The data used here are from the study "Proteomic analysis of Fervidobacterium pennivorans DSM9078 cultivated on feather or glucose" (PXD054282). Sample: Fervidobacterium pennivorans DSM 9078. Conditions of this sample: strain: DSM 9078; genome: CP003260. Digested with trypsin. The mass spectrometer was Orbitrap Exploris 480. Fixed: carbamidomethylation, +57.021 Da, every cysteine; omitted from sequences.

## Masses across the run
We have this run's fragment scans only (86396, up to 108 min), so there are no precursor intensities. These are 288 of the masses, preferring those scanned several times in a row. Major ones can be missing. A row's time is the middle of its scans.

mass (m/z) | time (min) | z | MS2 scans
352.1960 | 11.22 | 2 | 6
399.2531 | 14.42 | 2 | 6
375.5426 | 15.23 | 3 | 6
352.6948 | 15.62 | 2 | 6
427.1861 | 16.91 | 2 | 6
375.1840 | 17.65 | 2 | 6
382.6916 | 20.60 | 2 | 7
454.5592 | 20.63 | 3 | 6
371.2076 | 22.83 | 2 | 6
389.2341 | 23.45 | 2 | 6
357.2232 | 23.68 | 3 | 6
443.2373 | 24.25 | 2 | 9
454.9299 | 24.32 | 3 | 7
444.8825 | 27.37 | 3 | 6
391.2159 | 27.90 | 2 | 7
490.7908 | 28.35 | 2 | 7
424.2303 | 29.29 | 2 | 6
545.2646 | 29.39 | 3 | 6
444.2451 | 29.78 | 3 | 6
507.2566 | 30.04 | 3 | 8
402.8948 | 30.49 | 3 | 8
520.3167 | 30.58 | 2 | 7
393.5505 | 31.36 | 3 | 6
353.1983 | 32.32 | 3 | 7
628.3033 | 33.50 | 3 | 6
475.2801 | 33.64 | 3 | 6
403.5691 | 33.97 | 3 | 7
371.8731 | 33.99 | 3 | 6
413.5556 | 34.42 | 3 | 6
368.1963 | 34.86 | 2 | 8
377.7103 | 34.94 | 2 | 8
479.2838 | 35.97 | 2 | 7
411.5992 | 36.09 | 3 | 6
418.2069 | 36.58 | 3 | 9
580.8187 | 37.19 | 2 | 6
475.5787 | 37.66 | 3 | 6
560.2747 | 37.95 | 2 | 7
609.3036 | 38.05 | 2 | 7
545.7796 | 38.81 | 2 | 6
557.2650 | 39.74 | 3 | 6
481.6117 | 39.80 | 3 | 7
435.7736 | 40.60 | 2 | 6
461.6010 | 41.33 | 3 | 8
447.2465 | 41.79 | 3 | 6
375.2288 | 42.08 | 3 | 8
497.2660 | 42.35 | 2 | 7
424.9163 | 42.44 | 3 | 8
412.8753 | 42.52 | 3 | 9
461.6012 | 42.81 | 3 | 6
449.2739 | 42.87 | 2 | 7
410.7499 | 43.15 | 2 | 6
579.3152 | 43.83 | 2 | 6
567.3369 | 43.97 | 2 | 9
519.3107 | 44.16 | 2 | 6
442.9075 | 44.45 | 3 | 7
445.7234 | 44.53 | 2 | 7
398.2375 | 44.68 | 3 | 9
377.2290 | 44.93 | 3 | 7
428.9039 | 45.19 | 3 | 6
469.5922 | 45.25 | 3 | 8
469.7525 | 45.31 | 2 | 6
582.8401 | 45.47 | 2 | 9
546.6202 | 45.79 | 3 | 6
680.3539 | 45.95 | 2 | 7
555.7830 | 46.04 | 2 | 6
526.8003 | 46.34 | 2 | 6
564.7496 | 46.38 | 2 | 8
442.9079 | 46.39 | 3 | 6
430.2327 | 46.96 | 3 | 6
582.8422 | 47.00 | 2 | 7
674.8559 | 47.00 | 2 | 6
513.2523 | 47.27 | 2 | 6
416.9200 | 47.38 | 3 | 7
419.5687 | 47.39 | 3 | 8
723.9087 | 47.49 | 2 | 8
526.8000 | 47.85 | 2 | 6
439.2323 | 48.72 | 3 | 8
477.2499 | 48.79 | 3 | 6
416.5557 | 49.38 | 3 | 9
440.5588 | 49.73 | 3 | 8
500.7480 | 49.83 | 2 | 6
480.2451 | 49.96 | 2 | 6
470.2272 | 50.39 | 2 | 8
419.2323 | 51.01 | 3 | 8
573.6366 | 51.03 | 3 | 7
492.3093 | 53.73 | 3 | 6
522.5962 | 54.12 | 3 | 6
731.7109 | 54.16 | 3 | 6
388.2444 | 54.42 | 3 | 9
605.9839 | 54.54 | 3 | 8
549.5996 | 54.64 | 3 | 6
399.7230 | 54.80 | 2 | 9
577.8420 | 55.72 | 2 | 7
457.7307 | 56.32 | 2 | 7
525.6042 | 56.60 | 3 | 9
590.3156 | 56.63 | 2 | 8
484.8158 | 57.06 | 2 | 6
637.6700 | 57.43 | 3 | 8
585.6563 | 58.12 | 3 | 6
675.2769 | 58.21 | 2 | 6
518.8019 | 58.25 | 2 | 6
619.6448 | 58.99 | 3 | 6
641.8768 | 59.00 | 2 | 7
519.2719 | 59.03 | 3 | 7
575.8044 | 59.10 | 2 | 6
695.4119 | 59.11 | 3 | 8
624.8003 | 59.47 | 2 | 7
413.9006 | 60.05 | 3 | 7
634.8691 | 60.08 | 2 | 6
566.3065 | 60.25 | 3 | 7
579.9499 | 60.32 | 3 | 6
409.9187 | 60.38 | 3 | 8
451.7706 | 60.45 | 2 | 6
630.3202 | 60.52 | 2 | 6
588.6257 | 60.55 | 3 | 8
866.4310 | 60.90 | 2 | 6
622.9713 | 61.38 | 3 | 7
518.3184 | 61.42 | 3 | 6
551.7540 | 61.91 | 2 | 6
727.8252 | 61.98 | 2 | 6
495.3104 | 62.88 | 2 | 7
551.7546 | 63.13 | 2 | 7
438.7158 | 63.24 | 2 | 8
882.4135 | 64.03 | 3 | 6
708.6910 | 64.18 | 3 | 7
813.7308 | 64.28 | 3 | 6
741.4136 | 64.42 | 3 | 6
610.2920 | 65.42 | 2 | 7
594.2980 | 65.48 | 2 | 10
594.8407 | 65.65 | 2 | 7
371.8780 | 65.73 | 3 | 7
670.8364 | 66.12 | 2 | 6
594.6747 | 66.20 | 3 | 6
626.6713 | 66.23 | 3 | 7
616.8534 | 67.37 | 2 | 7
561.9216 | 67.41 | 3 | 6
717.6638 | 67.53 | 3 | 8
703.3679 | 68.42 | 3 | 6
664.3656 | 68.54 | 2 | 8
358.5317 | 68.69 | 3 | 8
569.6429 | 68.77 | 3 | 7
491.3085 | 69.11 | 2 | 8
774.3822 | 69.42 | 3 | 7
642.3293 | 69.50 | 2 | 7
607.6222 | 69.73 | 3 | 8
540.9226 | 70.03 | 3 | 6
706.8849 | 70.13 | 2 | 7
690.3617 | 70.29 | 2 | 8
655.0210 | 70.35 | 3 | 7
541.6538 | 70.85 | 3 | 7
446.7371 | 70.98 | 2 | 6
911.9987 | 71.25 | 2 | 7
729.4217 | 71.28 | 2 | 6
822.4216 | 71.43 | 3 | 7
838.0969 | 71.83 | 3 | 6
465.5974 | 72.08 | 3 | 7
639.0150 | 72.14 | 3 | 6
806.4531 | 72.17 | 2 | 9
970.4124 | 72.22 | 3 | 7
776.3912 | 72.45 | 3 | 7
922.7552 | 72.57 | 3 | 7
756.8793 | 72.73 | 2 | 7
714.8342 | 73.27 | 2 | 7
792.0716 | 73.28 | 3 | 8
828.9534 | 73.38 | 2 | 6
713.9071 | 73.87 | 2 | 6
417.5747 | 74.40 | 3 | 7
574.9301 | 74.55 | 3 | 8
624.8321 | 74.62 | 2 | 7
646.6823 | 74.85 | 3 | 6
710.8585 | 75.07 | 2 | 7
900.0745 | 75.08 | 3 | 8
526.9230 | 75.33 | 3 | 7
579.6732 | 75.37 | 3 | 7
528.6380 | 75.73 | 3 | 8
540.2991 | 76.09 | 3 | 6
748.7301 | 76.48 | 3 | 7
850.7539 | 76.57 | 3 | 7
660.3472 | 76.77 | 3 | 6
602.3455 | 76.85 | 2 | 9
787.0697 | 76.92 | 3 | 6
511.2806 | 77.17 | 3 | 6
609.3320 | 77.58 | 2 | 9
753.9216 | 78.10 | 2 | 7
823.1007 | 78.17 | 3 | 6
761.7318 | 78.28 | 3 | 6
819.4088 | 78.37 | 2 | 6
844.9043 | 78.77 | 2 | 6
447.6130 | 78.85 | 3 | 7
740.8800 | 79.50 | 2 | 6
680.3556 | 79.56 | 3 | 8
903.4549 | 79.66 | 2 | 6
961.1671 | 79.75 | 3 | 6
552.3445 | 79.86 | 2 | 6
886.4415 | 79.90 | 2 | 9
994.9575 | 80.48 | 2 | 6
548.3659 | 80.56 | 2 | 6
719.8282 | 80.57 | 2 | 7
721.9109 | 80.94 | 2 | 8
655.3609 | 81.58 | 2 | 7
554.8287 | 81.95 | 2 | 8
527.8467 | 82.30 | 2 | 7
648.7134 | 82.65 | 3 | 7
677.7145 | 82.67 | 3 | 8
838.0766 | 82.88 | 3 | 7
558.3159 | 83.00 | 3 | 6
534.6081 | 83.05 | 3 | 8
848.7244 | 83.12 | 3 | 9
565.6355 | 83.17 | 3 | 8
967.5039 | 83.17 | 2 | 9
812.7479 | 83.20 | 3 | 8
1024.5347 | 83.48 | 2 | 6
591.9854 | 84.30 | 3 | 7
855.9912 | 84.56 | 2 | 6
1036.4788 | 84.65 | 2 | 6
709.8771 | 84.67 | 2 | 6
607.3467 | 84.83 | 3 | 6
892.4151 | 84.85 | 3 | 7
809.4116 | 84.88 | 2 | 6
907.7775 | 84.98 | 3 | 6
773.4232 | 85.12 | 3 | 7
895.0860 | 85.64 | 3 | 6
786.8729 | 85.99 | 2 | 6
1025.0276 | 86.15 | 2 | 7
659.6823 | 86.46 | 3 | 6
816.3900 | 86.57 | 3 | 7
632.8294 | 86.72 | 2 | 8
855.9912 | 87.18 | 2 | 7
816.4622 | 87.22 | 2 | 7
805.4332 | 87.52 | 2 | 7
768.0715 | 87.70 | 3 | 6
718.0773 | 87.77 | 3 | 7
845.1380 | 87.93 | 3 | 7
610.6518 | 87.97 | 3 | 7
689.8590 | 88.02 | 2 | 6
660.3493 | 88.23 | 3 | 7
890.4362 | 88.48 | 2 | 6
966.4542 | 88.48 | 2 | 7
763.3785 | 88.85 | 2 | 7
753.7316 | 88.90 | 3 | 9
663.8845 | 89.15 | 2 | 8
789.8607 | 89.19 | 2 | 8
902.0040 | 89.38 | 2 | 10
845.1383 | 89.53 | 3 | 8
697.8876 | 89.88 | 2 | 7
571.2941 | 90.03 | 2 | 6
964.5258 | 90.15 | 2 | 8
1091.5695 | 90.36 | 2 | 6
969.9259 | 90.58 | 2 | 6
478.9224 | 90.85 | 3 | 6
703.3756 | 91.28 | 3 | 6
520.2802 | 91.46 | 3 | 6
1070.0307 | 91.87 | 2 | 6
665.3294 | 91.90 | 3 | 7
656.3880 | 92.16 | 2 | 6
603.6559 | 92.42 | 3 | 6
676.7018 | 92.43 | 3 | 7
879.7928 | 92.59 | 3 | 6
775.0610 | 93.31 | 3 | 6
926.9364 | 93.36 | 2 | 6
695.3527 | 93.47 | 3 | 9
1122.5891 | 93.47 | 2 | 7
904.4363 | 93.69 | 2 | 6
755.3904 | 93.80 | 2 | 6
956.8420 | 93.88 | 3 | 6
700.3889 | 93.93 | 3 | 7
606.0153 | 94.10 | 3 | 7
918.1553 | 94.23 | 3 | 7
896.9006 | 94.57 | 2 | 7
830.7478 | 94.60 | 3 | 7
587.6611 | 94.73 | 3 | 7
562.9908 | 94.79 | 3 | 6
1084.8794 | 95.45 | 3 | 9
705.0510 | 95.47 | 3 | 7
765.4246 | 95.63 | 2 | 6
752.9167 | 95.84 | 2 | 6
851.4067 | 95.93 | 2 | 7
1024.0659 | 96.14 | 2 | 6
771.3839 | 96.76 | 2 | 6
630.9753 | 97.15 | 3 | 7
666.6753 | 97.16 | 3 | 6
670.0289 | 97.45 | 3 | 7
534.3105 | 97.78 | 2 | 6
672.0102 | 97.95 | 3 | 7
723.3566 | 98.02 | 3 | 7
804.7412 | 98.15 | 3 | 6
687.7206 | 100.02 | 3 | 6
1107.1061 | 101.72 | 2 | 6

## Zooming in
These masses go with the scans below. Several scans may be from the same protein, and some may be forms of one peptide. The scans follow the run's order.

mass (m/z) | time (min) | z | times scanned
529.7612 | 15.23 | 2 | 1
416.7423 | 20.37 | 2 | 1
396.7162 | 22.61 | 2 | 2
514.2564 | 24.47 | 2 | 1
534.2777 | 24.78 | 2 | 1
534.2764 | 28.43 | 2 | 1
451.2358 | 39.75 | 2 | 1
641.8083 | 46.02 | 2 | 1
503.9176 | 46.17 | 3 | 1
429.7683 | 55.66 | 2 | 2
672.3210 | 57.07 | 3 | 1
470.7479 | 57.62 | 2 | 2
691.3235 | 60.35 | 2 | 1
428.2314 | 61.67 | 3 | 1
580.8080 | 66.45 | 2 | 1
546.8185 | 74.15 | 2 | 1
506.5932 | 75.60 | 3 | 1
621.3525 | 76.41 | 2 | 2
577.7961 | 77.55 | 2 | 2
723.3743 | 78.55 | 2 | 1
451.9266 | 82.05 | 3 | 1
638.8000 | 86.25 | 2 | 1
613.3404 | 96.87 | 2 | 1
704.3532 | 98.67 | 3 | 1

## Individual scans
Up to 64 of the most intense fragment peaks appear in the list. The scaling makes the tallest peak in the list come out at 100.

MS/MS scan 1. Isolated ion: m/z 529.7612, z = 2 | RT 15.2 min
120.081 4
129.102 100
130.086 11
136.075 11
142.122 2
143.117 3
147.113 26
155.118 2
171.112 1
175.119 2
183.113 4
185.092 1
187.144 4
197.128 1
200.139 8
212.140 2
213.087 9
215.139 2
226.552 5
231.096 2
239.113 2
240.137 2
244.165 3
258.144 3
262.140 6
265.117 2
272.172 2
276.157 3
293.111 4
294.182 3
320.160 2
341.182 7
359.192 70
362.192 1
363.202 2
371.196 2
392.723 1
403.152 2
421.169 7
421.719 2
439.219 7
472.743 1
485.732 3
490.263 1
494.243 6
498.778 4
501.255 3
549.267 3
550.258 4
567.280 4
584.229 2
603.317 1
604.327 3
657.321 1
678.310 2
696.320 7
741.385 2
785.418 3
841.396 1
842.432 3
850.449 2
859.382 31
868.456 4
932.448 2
Peptide candidates:
1. AKYEQYEK (confidence 0.99)
Source protein: DUF3352 domain-containing protein (Ferpe_0476, H9UAS2)
Marked peaks: 129.102 y1-H2O+, 130.086 y1-NH3+, 136.075 imm. Y, 147.113 y1+, 183.113 b2-NH3+, 200.139 b2+, 258.144 y2-H2O+, 276.157 y2+, 363.202 b3+, 421.169 int YEQ, 439.219 y3+, 485.732 y7-NH3++, 494.243 y7++, 549.267 y4-H2O+, 567.280 y4+, 678.310 y5-H2O+, 696.320 y5+, 859.382 y6+

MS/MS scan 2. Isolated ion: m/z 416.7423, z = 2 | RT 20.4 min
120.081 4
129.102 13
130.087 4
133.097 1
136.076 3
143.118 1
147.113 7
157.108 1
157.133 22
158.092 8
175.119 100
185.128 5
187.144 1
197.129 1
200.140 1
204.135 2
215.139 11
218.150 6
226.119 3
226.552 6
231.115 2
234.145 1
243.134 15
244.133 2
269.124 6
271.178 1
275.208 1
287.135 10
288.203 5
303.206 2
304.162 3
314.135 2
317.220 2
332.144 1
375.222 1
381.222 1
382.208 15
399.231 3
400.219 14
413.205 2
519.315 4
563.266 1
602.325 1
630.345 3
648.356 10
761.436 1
Peptide candidates:
1. ALETTVAK (confidence 0.90)
Source protein: DUF3352 domain-containing protein (Ferpe_0476, H9UAS2)
Marked peaks: 129.102 y1-H2O+, 130.087 y1-NH3+, 147.113 y1+, 157.133 a2+, 185.128 b2+, 200.140 y2-H2O+, 218.150 y2+, 314.135 int ETT-H2O, 317.220 y3+, 332.144 int ETT, 381.222 y7++, 519.315 y5+, 630.345 y6-H2O+, 648.356 y6+, 761.436 y7+

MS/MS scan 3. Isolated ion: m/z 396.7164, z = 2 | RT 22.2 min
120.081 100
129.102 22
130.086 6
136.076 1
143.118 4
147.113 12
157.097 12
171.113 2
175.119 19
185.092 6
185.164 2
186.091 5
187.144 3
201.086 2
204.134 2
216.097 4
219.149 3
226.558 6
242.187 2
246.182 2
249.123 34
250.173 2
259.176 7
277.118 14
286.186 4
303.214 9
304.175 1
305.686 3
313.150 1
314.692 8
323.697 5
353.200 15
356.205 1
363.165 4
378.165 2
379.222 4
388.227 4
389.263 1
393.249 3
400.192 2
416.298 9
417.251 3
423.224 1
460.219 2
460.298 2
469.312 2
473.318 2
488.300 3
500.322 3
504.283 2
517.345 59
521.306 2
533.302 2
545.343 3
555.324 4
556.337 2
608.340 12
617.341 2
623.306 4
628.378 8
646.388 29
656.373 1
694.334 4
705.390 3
Peptide candidates:
1. SPSQFVK (confidence 0.99)
Source protein: DUF3352 domain-containing protein (Ferpe_0476, H9UAS2)
Marked peaks: 120.081 imm. F, 129.102 y1-H2O+, 130.086 y1-NH3+, 147.113 y1+, 157.097 a2+, 185.092 b2+, 246.182 y2+, 313.150 int PSQ, 353.200 y6++, 363.165 int SQF, 393.249 y3+, 460.219 int PSQF, 504.283 y4-NH3+, 521.306 y4+, 608.340 y5+, 705.390 y6+

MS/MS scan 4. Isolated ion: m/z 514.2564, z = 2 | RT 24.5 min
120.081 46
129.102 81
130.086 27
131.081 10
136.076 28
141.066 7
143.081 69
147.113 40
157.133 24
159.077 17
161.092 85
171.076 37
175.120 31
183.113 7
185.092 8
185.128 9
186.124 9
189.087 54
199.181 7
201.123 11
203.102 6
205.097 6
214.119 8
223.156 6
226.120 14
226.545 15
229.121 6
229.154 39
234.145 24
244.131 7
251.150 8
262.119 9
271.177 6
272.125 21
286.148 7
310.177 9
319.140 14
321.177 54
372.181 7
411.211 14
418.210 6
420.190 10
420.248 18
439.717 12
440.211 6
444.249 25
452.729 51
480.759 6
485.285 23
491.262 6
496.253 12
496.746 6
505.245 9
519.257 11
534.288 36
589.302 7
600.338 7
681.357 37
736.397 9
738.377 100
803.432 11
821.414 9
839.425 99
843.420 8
Peptide candidates:
1. STTGFNVSSK (confidence 0.99)
Source protein: DUF3352 domain-containing protein (Ferpe_0476, H9UAS2)
Marked peaks: 120.081 imm. F, 129.102 y1-H2O+, 130.086 y1-NH3+, 131.081 int TG-CO, 141.066 int TG-H2O, 147.113 y1+, 159.077 int TG, 161.092 a2+, 171.076 b2-H2O+, 185.092 int TT-H2O, 186.124 int NV-CO, 189.087 b2+, 203.102 int TT, 205.097 int GF, 214.119 int NV, 234.145 y2+, 262.119 int FN, 272.125 b3-H2O+, 319.140 int GFN, 321.177 y3+, 411.211 y8-H2O++, 418.210 int GFNV, 420.190 int TGFN, 420.248 y4+, 505.245 p-H2O++, 534.288 y5+, 681.357 y6+, 738.377 y7+, 821.414 y8-H2O+, 839.425 y8+

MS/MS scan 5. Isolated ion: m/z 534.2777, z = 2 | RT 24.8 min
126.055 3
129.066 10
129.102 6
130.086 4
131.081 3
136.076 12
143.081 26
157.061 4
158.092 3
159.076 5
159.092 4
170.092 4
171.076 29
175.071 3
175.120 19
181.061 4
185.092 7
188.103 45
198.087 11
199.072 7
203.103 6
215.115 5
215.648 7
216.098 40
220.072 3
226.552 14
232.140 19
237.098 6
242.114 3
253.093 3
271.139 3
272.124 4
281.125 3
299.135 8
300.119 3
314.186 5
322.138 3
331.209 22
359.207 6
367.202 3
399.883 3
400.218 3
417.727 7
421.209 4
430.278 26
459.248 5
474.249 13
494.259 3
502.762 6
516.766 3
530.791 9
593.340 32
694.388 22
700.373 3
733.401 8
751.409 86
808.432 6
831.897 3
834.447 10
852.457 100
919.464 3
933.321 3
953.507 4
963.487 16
Peptide candidates:
1. SSSNVYVVGR (confidence 0.99)
Source protein: DUF3352 domain-containing protein (Ferpe_0476, H9UAS2)
Marked peaks: 136.076 imm. Y, 157.061 b2-H2O+, 158.092 y1-NH3+, 175.071 b2+, 175.120 y1+, 215.115 y2-NH3+, 232.140 y2+, 314.186 y3-NH3+, 331.209 y3+, 430.278 y4+, 593.340 y5+, 963.487 y9-NH3+

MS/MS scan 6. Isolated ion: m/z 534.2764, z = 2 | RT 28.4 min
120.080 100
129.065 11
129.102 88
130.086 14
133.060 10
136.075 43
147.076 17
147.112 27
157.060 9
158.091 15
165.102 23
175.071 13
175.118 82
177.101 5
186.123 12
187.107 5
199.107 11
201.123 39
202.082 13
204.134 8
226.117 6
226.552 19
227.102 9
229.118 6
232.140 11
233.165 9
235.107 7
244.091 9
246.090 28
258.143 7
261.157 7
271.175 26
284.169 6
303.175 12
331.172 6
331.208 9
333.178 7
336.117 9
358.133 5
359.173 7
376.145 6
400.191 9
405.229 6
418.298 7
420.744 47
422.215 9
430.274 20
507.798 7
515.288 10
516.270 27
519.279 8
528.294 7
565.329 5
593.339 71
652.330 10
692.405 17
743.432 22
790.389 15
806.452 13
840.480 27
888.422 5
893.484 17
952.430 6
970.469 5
The same precursor as scan 5, but 4 min later. Shared peaks include scan 5's b2+, y1+, y2+, y3+, y4+ and y5+.
Peptide candidates:
1. SSSNVYVVGR (confidence 0.99)
Source protein: DUF3352 domain-containing protein (Ferpe_0476, H9UAS2)
Marked peaks: 136.075 imm. Y, 147.076 a2+, 157.060 b2-H2O+, 158.091 y1-NH3+, 175.071 b2+, 175.118 y1+, 232.140 y2+, 244.091 b3-H2O+, 331.208 y3+, 358.133 b4-H2O+, 376.145 b4+, 430.274 y4+, 593.339 y5+, 692.405 y6+, 806.452 y7+, 893.484 y8+

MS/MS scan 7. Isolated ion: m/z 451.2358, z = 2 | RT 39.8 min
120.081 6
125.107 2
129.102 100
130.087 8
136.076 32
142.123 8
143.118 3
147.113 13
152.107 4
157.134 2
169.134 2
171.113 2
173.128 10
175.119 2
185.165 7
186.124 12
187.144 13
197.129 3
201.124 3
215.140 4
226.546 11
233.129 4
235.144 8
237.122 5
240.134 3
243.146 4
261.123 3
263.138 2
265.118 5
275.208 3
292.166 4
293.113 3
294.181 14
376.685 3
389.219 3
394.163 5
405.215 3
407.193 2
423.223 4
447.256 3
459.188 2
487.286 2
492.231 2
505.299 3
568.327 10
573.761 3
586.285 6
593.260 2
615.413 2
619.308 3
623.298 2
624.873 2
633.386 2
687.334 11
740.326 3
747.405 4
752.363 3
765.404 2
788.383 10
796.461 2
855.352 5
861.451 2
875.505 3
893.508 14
Peptide candidates:
1. LTTYEFK (confidence 0.99)
Source protein: DUF3352 domain-containing protein (Ferpe_0476, H9UAS2)
Marked peaks: 120.081 imm. F, 129.102 y1-H2O+, 130.087 y1-NH3+, 136.076 imm. Y, 147.113 y1+, 187.144 a2+, 197.129 b2-H2O+, 215.140 b2+, 294.181 y2+, 394.163 int TYE, 405.215 y3-H2O+, 423.223 y3+, 586.285 y4+, 687.334 y5+, 788.383 y6+

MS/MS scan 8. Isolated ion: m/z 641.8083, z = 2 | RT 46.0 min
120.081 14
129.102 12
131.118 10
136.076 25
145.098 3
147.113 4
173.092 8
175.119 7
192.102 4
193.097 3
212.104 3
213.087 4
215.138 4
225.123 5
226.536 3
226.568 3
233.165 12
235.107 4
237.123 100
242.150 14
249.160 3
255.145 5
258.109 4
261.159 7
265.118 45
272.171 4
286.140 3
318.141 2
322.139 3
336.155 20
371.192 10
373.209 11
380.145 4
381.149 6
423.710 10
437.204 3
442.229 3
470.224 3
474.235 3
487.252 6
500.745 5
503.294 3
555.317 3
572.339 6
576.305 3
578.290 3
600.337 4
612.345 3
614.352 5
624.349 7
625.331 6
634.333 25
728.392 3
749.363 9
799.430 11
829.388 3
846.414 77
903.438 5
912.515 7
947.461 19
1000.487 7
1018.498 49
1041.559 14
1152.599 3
Peptide candidates:
1. TYATPDMQLSR (confidence 0.99)
Source protein: DUF3352 domain-containing protein (Ferpe_0476, H9UAS2)
Marked peaks: 136.076 imm. Y, 145.098 int AT-CO, 173.092 int AT, 175.119 y1+, 213.087 int PD, 235.107 int YA, 237.123 a2+, 265.118 b2+, 336.155 b3+, 423.710 y7++, 437.204 b4+, 474.235 y8++, 500.745 y9-H2O++, 503.294 y4+, 634.333 y5+, 749.363 y6+, 829.388 y7-NH3+, 846.414 y7+, 947.461 y8+, 1000.487 y9-H2O+, 1018.498 y9+
Probable second peptide in the scan: IQEIAQLNPEK (2+, m/z 641.85): 147.113 y1+, 242.150 b2+, 371.192 b3+, 373.209 y3+, 487.252 y4+, 555.317 b5+, 600.337 y5+, 728.392 y6+, 799.430 y7+, 912.515 y8+, 1041.559 y9+

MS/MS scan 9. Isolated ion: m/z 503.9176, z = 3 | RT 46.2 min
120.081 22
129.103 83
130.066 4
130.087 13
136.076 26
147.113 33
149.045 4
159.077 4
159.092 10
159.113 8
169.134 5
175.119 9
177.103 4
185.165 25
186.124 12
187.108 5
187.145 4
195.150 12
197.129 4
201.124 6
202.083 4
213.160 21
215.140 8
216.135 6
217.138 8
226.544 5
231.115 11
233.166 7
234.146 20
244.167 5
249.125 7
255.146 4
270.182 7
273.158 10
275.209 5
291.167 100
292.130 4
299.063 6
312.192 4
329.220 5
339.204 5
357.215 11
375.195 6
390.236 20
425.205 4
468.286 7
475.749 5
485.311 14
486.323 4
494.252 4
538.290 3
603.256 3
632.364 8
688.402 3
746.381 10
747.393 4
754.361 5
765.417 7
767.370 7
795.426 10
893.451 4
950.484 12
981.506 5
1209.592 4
Peptide candidates:
1. VSNGGNWYDELKK (confidence 0.99)
Source protein: DUF3352 domain-containing protein (Ferpe_0476, H9UAS2)
Marked peaks: 129.103 y1-H2O+, 130.087 y1-NH3+, 136.076 imm. Y, 147.113 y1+, 159.092 imm. W, 159.113 a2+, 187.108 b2+, 273.158 a3+, 275.209 y2+, 632.364 y5+, 795.426 y6+, 981.506 y7+, 1209.592 y10+

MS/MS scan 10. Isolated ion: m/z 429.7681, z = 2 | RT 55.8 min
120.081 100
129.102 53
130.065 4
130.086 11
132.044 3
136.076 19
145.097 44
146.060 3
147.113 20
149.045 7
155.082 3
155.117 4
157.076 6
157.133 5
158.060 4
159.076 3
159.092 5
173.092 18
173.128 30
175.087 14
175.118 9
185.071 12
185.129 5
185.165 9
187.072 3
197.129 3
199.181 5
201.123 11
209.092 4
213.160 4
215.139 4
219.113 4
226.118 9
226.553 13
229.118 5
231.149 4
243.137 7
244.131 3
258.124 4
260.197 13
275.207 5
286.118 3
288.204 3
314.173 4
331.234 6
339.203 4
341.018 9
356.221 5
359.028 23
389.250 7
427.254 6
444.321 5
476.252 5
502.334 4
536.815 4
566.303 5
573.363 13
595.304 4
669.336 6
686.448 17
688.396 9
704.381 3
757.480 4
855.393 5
Peptide candidates:
1. TALELALK (confidence 0.99)
Source protein: DUF3352 domain-containing protein (Ferpe_0476, H9UAS2)
Marked peaks: 129.102 y1-H2O+, 130.086 y1-NH3+, 145.097 a2+, 147.113 y1+, 155.082 b2-H2O+, 173.092 b2+, 260.197 y2+, 314.173 int ALE, 331.234 y3+, 427.254 int ALEL, 444.321 y4+, 573.363 y5+, 686.448 y6+, 757.480 y7+

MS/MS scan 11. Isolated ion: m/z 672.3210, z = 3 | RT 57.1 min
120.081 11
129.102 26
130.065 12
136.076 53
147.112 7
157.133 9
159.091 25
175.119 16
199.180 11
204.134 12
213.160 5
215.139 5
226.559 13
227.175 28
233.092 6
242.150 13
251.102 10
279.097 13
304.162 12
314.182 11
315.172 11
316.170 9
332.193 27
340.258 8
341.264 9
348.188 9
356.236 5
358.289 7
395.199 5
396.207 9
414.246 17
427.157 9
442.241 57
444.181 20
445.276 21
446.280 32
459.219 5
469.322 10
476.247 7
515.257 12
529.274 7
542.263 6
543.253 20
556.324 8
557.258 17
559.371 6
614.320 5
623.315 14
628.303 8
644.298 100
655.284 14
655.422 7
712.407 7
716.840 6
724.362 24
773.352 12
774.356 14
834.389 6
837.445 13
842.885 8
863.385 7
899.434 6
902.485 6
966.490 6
Peptide candidates:
1. YDAQKQEWEITFQNSK (confidence 0.99)
Source protein: DUF3352 domain-containing protein (Ferpe_0476, H9UAS2)
Marked peaks: 120.081 imm. F, 129.102 y1-H2O+, 136.076 imm. Y, 147.112 y1+, 159.091 imm. W, 251.102 a2+, 279.097 b2+, 348.188 y3+, 459.219 y4-NH3+, 476.247 y4+, 623.315 y5+, 724.362 y6+, 834.389 b13++, 837.445 y7+, 863.385 b7+, 966.490 y8+

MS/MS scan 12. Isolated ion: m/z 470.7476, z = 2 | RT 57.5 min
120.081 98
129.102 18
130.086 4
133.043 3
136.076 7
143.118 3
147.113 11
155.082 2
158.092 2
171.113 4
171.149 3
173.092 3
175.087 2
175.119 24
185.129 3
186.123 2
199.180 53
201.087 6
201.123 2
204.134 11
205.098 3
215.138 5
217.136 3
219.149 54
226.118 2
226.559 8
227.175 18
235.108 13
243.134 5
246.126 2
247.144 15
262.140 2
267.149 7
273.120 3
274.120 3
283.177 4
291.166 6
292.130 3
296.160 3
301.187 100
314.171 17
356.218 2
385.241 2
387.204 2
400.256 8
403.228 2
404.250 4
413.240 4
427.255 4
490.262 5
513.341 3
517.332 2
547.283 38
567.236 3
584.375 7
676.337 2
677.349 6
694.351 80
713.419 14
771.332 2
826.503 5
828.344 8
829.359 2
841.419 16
Peptide candidates:
1. VFFGSIDR (confidence 0.99)
Source protein: DUF3352 domain-containing protein (Ferpe_0476, H9UAS2)
Marked peaks: 120.081 imm. F, 158.092 y1-NH3+, 175.119 y1+, 201.123 int SI, 205.098 int FG, 219.149 a2+, 247.144 b2+, 273.120 y2-NH3+, 274.120 int FGS-H2O, 292.130 int FGS, 403.228 y3+, 490.262 y4+, 547.283 y5+, 676.337 y6-H2O+, 694.351 y6+, 841.419 y7+
Probable second peptide in the scan: ILEALVPGK (2+, m/z 470.30): 147.113 y1+, 204.134 y2+, 227.175 b2+, 301.187 y3+, 356.218 b3+, 400.256 y4+, 427.255 b4+, 513.341 y5+, 584.375 y6+, 713.419 y7+, 826.503 y8+

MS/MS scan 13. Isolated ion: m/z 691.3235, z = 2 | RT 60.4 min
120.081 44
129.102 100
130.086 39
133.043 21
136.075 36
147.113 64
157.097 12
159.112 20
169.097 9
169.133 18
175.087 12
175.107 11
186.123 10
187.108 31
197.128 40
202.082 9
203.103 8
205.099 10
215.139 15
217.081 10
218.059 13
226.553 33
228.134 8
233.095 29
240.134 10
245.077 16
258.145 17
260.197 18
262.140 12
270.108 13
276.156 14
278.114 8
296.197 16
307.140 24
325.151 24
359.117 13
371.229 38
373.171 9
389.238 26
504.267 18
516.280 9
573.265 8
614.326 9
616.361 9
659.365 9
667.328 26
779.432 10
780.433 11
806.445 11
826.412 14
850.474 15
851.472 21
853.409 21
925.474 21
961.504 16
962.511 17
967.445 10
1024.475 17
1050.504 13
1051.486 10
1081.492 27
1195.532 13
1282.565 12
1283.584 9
Relative to scan 9, this peptide measures about 128.10 Da lighter. Shared peaks include scan 9's b2+ and y1+. Shifted by that mass: scan 9's y5+ to 504.267 (y4+ here), y6+ to 667.328 (y5+ here), y7+ to 853.409 (y6+ here), y10+ to 1081.492 (y9+ here).
Peptide candidates:
1. VSNGGNWYDELK (confidence 0.99)
Source protein: DUF3352 domain-containing protein (Ferpe_0476, H9UAS2)
Marked peaks: 129.102 y1-H2O+, 130.086 y1-NH3+, 136.075 imm. Y, 147.113 y1+, 159.112 a2+, 169.097 b2-H2O+, 187.108 b2+, 260.197 y2+, 371.229 y3-H2O+, 389.238 y3+, 504.267 y4+, 667.328 y5+, 853.409 y6+, 967.445 y7+, 1024.475 y8+, 1081.492 y9+, 1195.532 y10+, 1282.565 y11+

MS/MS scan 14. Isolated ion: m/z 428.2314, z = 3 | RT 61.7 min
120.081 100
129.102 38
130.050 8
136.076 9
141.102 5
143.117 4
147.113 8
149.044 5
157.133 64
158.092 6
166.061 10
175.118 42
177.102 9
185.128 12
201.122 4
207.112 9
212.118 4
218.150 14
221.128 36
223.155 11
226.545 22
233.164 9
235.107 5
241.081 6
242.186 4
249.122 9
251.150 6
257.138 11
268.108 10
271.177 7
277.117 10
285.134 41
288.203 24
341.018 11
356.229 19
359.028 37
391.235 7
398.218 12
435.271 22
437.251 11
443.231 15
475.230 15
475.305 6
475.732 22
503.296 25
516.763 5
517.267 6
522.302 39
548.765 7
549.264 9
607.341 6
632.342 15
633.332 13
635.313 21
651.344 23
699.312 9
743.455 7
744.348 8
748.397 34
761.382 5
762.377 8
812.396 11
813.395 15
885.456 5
Peptide candidates:
1. KGLGFEESFLR (confidence 0.99)
Source protein: DUF3352 domain-containing protein (Ferpe_0476, H9UAS2)
Marked peaks: 120.081 imm. F, 141.102 b3-H2O++, 158.092 y1-NH3+, 175.118 y1+, 271.177 y2-NH3+, 288.203 y2+, 356.229 b4+, 435.271 y3+, 475.305 a5+, 503.296 b5+, 522.302 y4+, 632.342 b6+, 633.332 y5-H2O+, 651.344 y5+, 744.348 b7-NH3+, 761.382 b7+, 762.377 y6-H2O+

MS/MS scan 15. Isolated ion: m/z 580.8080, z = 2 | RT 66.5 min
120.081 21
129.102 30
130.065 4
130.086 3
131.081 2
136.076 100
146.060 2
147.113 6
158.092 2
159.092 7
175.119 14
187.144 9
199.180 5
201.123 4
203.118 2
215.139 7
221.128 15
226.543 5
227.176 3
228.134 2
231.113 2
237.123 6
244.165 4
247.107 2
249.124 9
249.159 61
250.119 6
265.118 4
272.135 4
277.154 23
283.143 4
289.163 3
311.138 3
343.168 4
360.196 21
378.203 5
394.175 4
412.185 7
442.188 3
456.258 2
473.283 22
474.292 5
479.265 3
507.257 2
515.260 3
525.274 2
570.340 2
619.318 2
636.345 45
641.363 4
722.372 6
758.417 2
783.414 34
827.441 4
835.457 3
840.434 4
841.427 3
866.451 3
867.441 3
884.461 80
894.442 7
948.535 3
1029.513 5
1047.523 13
Peptide candidates:
1. LYTFYIANR (confidence 0.99)
Source protein: DUF3352 domain-containing protein (Ferpe_0476, H9UAS2)
Marked peaks: 120.081 imm. F, 136.076 imm. Y, 158.092 y1-NH3+, 175.119 y1+, 221.128 int TF-CO, 231.113 int TF-H2O, 237.123 int YT-CO, 247.107 int YT-H2O, 249.124 int TF, 249.159 a2+, 265.118 int YT, 272.135 y2-NH3+, 277.154 b2+, 283.143 int FY-CO, 289.163 y2+, 311.138 int FY, 343.168 y3-NH3+, 360.196 y3+, 378.203 b3+, 394.175 int YTF-H2O, 412.185 int YTF, 456.258 y4-NH3+, 473.283 y4+, 507.257 b4-H2O+, 515.260 y8-H2O++, 525.274 b4+, 619.318 y5-NH3+, 636.345 y5+, 783.414 y6+, 866.451 y7-H2O+, 867.441 y7-NH3+, 884.461 y7+, 1029.513 y8-H2O+, 1047.523 y8+

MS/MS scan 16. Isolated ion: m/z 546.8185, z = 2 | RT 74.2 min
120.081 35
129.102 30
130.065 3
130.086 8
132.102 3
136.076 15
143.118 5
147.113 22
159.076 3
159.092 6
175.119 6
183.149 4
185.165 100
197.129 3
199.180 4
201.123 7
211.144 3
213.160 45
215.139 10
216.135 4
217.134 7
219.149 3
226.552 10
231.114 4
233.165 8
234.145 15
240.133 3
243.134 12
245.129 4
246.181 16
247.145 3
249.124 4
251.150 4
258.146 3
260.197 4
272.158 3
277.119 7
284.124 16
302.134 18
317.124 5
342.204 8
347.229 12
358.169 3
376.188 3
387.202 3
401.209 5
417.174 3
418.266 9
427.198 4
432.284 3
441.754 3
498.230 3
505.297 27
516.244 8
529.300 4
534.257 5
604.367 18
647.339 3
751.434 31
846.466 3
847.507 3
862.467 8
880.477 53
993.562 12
Peptide candidates:
1. VLEFVSALSK (confidence 0.99)
Source protein: DUF3352 domain-containing protein (Ferpe_0476, H9UAS2)
Marked peaks: 120.081 imm. F, 129.102 y1-H2O+, 130.086 y1-NH3+, 147.113 y1+, 159.076 int SA, 185.165 a2+, 201.123 int LS, 213.160 b2+, 215.139 int LE-CO, 216.135 y2-H2O+, 219.149 int FV-CO, 234.145 y2+, 240.133 int VSA-H2O, 243.134 int LE, 247.145 int FV, 249.124 int EF-CO, 258.146 int VSA, 277.119 int EF, 342.204 b3+, 347.229 y3+, 376.188 int EFV, 418.266 y4+, 505.297 y5+, 604.367 y6+, 751.434 y7+, 862.467 y8-H2O+, 880.477 y8+, 993.562 y9+

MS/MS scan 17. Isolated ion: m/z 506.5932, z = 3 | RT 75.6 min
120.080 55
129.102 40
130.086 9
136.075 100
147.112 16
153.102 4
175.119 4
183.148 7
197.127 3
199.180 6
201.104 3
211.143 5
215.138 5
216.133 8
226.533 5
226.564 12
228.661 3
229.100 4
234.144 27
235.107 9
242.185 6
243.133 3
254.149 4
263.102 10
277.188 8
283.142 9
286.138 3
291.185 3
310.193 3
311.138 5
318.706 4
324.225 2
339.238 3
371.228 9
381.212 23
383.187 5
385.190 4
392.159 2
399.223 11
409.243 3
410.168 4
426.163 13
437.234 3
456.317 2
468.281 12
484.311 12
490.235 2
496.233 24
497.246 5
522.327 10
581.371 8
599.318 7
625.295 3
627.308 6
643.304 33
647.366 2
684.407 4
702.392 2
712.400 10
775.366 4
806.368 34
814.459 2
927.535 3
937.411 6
Peptide candidates:
1. LKELPMYFDFSK (confidence 0.99)
Source protein: DUF3352 domain-containing protein (Ferpe_0476, H9UAS2)
Marked peaks: 120.080 imm. F, 129.102 y1-H2O+, 130.086 y1-NH3+, 136.075 imm. Y, 147.112 y1+, 183.148 int LP-CO, 201.104 int PM-CO, 211.143 int LP, 215.138 int EL-CO, 216.133 y2-H2O+, 229.100 int PM, 234.144 y2+, 235.107 int FS, 242.185 b2+, 243.133 int EL, 263.102 int FD, 283.142 int YF-CO, 291.185 b5++, 311.138 int YF, 371.228 b3+, 381.212 y3+, 383.187 y9+++, 392.159 int PMY, 410.168 int FDF, 426.163 int YFD, 456.317 a4+, 468.281 int KELP, 484.311 b4+, 496.233 y4+, 625.295 y5-H2O+, 643.304 y5+, 684.407 a6+, 712.400 b6+, 806.368 y6+, 937.411 y7+

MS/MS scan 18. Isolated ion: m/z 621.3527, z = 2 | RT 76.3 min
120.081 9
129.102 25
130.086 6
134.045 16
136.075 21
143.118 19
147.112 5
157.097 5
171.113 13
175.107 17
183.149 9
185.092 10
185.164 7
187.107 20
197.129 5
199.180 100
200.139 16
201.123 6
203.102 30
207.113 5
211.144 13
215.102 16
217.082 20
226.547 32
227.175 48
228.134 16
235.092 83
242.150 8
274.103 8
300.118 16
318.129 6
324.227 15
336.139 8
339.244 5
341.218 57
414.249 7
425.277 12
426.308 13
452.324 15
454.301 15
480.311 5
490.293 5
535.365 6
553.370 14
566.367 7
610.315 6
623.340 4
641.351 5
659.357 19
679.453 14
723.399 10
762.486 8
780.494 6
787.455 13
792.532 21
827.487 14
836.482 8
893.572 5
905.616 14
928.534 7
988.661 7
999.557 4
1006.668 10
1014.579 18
Peptide candidates:
1. GIAYLLSVNYK selected as M+1 (confidence 0.90)
Source protein: DUF3352 domain-containing protein (Ferpe_0476, H9UAS2)
Marked peaks: 129.102 y1-H2O+, 130.086 y1-NH3+, 136.075 imm. Y, 143.118 a2+, 147.112 y1+, 171.113 b2+, 242.150 b3+, 610.315 y5+, 723.399 y6+, 836.482 y7+, 999.557 y8+

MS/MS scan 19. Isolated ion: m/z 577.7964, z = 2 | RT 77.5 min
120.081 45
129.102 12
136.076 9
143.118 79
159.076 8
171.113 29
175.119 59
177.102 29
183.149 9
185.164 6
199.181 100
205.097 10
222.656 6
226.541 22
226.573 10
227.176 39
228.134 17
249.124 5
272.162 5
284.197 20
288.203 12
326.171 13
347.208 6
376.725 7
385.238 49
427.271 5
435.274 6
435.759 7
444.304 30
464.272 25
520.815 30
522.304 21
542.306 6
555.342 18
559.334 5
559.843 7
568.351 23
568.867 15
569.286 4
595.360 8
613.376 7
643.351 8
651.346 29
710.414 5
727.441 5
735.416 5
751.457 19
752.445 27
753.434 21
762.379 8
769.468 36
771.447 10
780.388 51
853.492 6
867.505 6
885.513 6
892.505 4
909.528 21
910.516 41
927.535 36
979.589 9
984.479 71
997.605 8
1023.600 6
Compared with scan 14, the neutral mass is about 128.09 Da lighter. The peaks in common include scan 14's y1+, y2+, y3+, y4+ and y5+. Shifted by that mass: scan 14's b4+ to 228.134 (b3+ here).
Peptide candidates:
1. GLGFEESFLR (confidence 0.99)
Source protein: DUF3352 domain-containing protein (Ferpe_0476, H9UAS2)
Marked peaks: 120.081 imm. F, 143.118 a2+, 171.113 b2+, 175.119 y1+, 228.134 b3+, 288.203 y2+, 435.274 y3+, 522.304 y4+, 569.286 p-NH3++, 651.346 y5+, 762.379 y6-H2O+, 780.388 y6+, 984.479 y8+

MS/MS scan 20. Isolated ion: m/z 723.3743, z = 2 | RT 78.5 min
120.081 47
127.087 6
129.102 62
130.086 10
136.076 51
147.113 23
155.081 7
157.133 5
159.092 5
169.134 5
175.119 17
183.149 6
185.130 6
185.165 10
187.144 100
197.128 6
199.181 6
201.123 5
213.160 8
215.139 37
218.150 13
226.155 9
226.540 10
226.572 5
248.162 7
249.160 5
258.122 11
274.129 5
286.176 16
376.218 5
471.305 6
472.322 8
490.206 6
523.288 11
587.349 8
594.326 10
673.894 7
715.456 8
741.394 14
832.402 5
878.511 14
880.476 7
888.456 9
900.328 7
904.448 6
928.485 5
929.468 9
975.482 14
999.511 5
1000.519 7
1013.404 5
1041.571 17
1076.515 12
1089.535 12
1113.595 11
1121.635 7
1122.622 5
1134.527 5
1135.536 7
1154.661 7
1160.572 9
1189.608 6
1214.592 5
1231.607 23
Peptide candidates:
1. TIAANSFFAFQTK (confidence 0.99)
Source protein: DUF3352 domain-containing protein (Ferpe_0476, H9UAS2)
Marked peaks: 120.081 imm. F, 129.102 y1-H2O+, 130.086 y1-NH3+, 147.113 y1+, 157.133 int IA-CO, 185.130 int IA, 187.144 a2+, 197.128 b2-H2O+, 215.139 b2+, 248.162 y2+, 286.176 b3+, 376.218 y3+, 523.288 y4+, 594.326 y5+, 741.394 y6+, 888.456 y7+, 975.482 y8+, 1089.535 y9+, 1160.572 y10+, 1214.592 y11-NH3+, 1231.607 y11+

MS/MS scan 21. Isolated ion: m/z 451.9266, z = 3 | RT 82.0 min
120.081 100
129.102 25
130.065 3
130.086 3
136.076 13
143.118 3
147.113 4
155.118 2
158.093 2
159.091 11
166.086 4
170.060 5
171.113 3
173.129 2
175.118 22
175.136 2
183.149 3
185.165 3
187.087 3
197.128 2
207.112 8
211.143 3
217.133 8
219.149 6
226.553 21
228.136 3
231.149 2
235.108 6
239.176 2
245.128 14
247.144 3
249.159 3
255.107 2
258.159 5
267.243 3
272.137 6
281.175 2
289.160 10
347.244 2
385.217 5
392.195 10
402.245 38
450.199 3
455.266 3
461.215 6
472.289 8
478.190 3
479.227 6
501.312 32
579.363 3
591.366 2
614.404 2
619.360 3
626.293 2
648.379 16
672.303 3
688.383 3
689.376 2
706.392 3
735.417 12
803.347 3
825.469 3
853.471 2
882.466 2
Peptide candidates:
1. KVPFFSFVLNR (confidence 0.99)
Source protein: DUF3352 domain-containing protein (Ferpe_0476, H9UAS2)
Marked peaks: 120.081 imm. F, 158.093 y1-NH3+, 175.118 y1+, 197.128 int VP, 207.112 int FS-CO, 211.143 b2-NH3+, 217.133 int PF-CO, 219.149 int FV-CO, 228.136 b4-NH3++, 235.108 int FS, 245.128 int PF, 247.144 int FV, 272.137 y2-NH3+, 289.160 y2+, 385.217 y3-NH3+, 392.195 int PFF, 402.245 y3+, 455.266 b4-NH3+, 472.289 b4+, 479.227 int PFFS, 501.312 y4+, 591.366 a5+, 619.360 b5+, 626.293 int PFFSF, 648.379 y5+, 688.383 b6-H2O+, 689.376 b6-NH3+, 706.392 b6+, 735.417 y6+, 853.471 b7+, 882.466 y7+

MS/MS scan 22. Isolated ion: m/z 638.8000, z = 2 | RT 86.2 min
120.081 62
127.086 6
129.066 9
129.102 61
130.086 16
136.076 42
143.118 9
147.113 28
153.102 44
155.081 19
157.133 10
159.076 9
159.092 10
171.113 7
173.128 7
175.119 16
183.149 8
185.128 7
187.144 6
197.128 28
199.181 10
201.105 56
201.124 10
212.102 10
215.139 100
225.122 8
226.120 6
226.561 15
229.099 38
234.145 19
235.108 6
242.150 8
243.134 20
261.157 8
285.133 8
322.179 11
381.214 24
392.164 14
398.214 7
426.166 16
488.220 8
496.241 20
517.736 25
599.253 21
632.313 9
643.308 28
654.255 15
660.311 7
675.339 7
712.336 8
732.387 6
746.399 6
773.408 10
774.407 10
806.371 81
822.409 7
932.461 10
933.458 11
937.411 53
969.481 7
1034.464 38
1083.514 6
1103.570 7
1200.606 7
Against scan 17, this peptide measures about 241.17 Da lighter. Shared peaks include scan 17's y1+, y2+, y3+, y4+, y5+, y6+ and y7+. Shifted by that mass: scan 17's b4+ to 243.134 (b2+ here).
Peptide candidates:
1. ELPMYFDFSK (confidence 0.99)
Source protein: DUF3352 domain-containing protein (Ferpe_0476, H9UAS2)
Marked peaks: 120.081 imm. F, 129.102 y1-H2O+, 130.086 y1-NH3+, 136.076 imm. Y, 147.113 y1+, 201.105 int PM-CO, 215.139 a2+, 225.122 b2-H2O+, 229.099 int PM, 234.145 y2+, 235.108 int FS, 243.134 b2+, 322.179 b3-H2O+, 381.214 y3+, 392.164 int PMY, 426.166 int YFD, 496.241 y4+, 517.736 y8++, 643.308 y5+, 654.255 int PMYFD, 806.371 y6+, 937.411 y7+, 1034.464 y8+

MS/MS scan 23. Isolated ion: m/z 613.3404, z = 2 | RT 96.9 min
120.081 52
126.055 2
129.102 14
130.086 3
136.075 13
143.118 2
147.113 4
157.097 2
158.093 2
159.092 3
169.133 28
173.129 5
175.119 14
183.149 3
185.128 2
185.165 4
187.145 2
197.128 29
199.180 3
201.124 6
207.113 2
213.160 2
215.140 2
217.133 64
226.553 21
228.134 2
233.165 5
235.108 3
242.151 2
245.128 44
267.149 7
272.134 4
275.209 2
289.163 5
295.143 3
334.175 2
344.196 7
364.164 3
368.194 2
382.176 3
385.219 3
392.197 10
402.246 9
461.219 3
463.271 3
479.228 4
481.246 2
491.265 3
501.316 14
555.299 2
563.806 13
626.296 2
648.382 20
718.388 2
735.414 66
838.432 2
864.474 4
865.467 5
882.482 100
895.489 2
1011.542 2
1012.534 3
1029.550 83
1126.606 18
Against scan 21, this peptide measures about 128.09 Da lighter. Shared peaks include scan 21's y1+, y2+, y3+, y4+, y5+, y6+ and y7+. Moved by the same mass: scan 21's b4+ to 344.196 (b3+ here), b5+ to 491.265 (b4+ here).
Peptide candidates:
1. VPFFSFVLNR (confidence 0.99)
Source protein: DUF3352 domain-containing protein (Ferpe_0476, H9UAS2)
Marked peaks: 120.081 imm. F, 158.093 y1-NH3+, 169.133 a2+, 175.119 y1+, 185.165 int VL-CO, 197.128 b2+, 207.113 int FS-CO, 213.160 int VL, 217.133 int PF-CO, 228.134 int LN, 235.108 int FS, 245.128 int PF, 267.149 int FF-CO, 272.134 y2-NH3+, 289.163 y2+, 295.143 int FF, 334.175 int SFV, 344.196 b3+, 364.164 int FFS-H2O, 382.176 int FFS, 385.219 y3-NH3+, 392.197 int PFF, 402.246 y3+, 463.271 a4+, 479.228 int PFFS, 481.246 int FSFV, 491.265 b4+, 501.316 y4+, 563.806 y9++, 626.296 int PFFSF, 648.382 y5+, 718.388 y6-NH3+, 735.414 y6+, 864.474 y7-H2O+, 882.482 y7+, 1011.542 y8-H2O+, 1029.550 y8+, 1126.606 y9+

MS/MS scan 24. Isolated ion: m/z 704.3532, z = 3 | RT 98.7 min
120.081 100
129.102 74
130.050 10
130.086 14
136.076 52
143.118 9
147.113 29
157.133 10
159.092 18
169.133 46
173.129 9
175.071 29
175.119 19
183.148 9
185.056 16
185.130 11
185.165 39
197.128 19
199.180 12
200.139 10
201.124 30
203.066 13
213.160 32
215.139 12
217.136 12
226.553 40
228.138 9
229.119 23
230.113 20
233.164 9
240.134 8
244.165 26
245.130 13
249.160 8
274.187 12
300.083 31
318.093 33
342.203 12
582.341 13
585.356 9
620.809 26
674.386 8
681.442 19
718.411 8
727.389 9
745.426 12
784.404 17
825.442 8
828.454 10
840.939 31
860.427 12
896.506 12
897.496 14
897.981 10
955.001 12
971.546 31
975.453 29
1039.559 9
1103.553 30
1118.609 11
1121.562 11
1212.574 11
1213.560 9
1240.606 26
Peptide candidates:
1. DSDIIDLVHKDYDFFIR (confidence 0.99)
Source protein: DUF3352 domain-containing protein (Ferpe_0476, H9UAS2)
Marked peaks: 120.081 imm. F, 136.076 imm. Y, 175.071 a2+, 175.119 y1+, 185.056 b2-H2O+, 203.066 b2+, 300.083 b3-H2O+, 318.093 b3+, 342.203 int DII, 582.341 y4+, 620.809 y9++, 784.404 y12++, 840.939 y13++, 860.427 y6+, 897.496 y14++, 955.001 y15++, 975.453 y7+, 1103.553 y8+, 1240.606 y9+

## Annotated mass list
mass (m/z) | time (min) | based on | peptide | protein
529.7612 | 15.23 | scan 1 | AKYEQYEK | DUF3352 domain-containing protein (H9UAS2)
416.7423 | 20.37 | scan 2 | ALETTVAK | DUF3352 domain-containing protein (H9UAS2)
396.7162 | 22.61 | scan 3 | SPSQFVK | DUF3352 domain-containing protein (H9UAS2)
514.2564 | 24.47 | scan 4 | STTGFNVSSK | DUF3352 domain-containing protein (H9UAS2)
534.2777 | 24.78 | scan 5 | SSSNVYVVGR | DUF3352 domain-containing protein (H9UAS2)
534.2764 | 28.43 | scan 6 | SSSNVYVVGR | DUF3352 domain-containing protein (H9UAS2)
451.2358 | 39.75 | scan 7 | LTTYEFK | DUF3352 domain-containing protein (H9UAS2)
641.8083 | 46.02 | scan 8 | TYATPDMQLSR | DUF3352 domain-containing protein (H9UAS2)
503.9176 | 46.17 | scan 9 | VSNGGNWYDELKK | DUF3352 domain-containing protein (H9UAS2)
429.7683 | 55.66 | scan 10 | TALELALK | DUF3352 domain-containing protein (H9UAS2)
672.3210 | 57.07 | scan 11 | YDAQKQEWEITFQNSK | DUF3352 domain-containing protein (H9UAS2)
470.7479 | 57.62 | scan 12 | VFFGSIDR | DUF3352 domain-containing protein (H9UAS2)
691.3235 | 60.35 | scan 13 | VSNGGNWYDELK | DUF3352 domain-containing protein (H9UAS2)
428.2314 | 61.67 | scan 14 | KGLGFEESFLR | DUF3352 domain-containing protein (H9UAS2)
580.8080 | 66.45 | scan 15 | LYTFYIANR | DUF3352 domain-containing protein (H9UAS2)
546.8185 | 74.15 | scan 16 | VLEFVSALSK | DUF3352 domain-containing protein (H9UAS2)
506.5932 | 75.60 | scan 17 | LKELPMYFDFSK | DUF3352 domain-containing protein (H9UAS2)
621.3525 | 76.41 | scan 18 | GIAYLLSVNYK selected as M+1 | DUF3352 domain-containing protein (H9UAS2)
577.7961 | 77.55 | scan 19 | GLGFEESFLR | DUF3352 domain-containing protein (H9UAS2)
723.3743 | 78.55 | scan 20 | TIAANSFFAFQTK | DUF3352 domain-containing protein (H9UAS2)
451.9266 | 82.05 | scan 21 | KVPFFSFVLNR | DUF3352 domain-containing protein (H9UAS2)
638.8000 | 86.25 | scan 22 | ELPMYFDFSK | DUF3352 domain-containing protein (H9UAS2)
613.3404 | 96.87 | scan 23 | VPFFSFVLNR | DUF3352 domain-containing protein (H9UAS2)
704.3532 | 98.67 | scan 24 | DSDIIDLVHKDYDFFIR | DUF3352 domain-containing protein (H9UAS2)

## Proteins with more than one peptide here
- Scans 1, 2, 3, 4, 5, 6, 7, 8, 9, 10, 11, 12, 13, 14, 15, 16, 17, 18, 19, 20, 21, 22, 23 and 24: 23 peptides of DUF3352 domain-containing protein (Ferpe_0476, H9UAS2). These scans cover residues 26-76, 128-158, 187-205, 317-336, 353-360, 365-405, 410-428 and 439-448 of its 467 residues.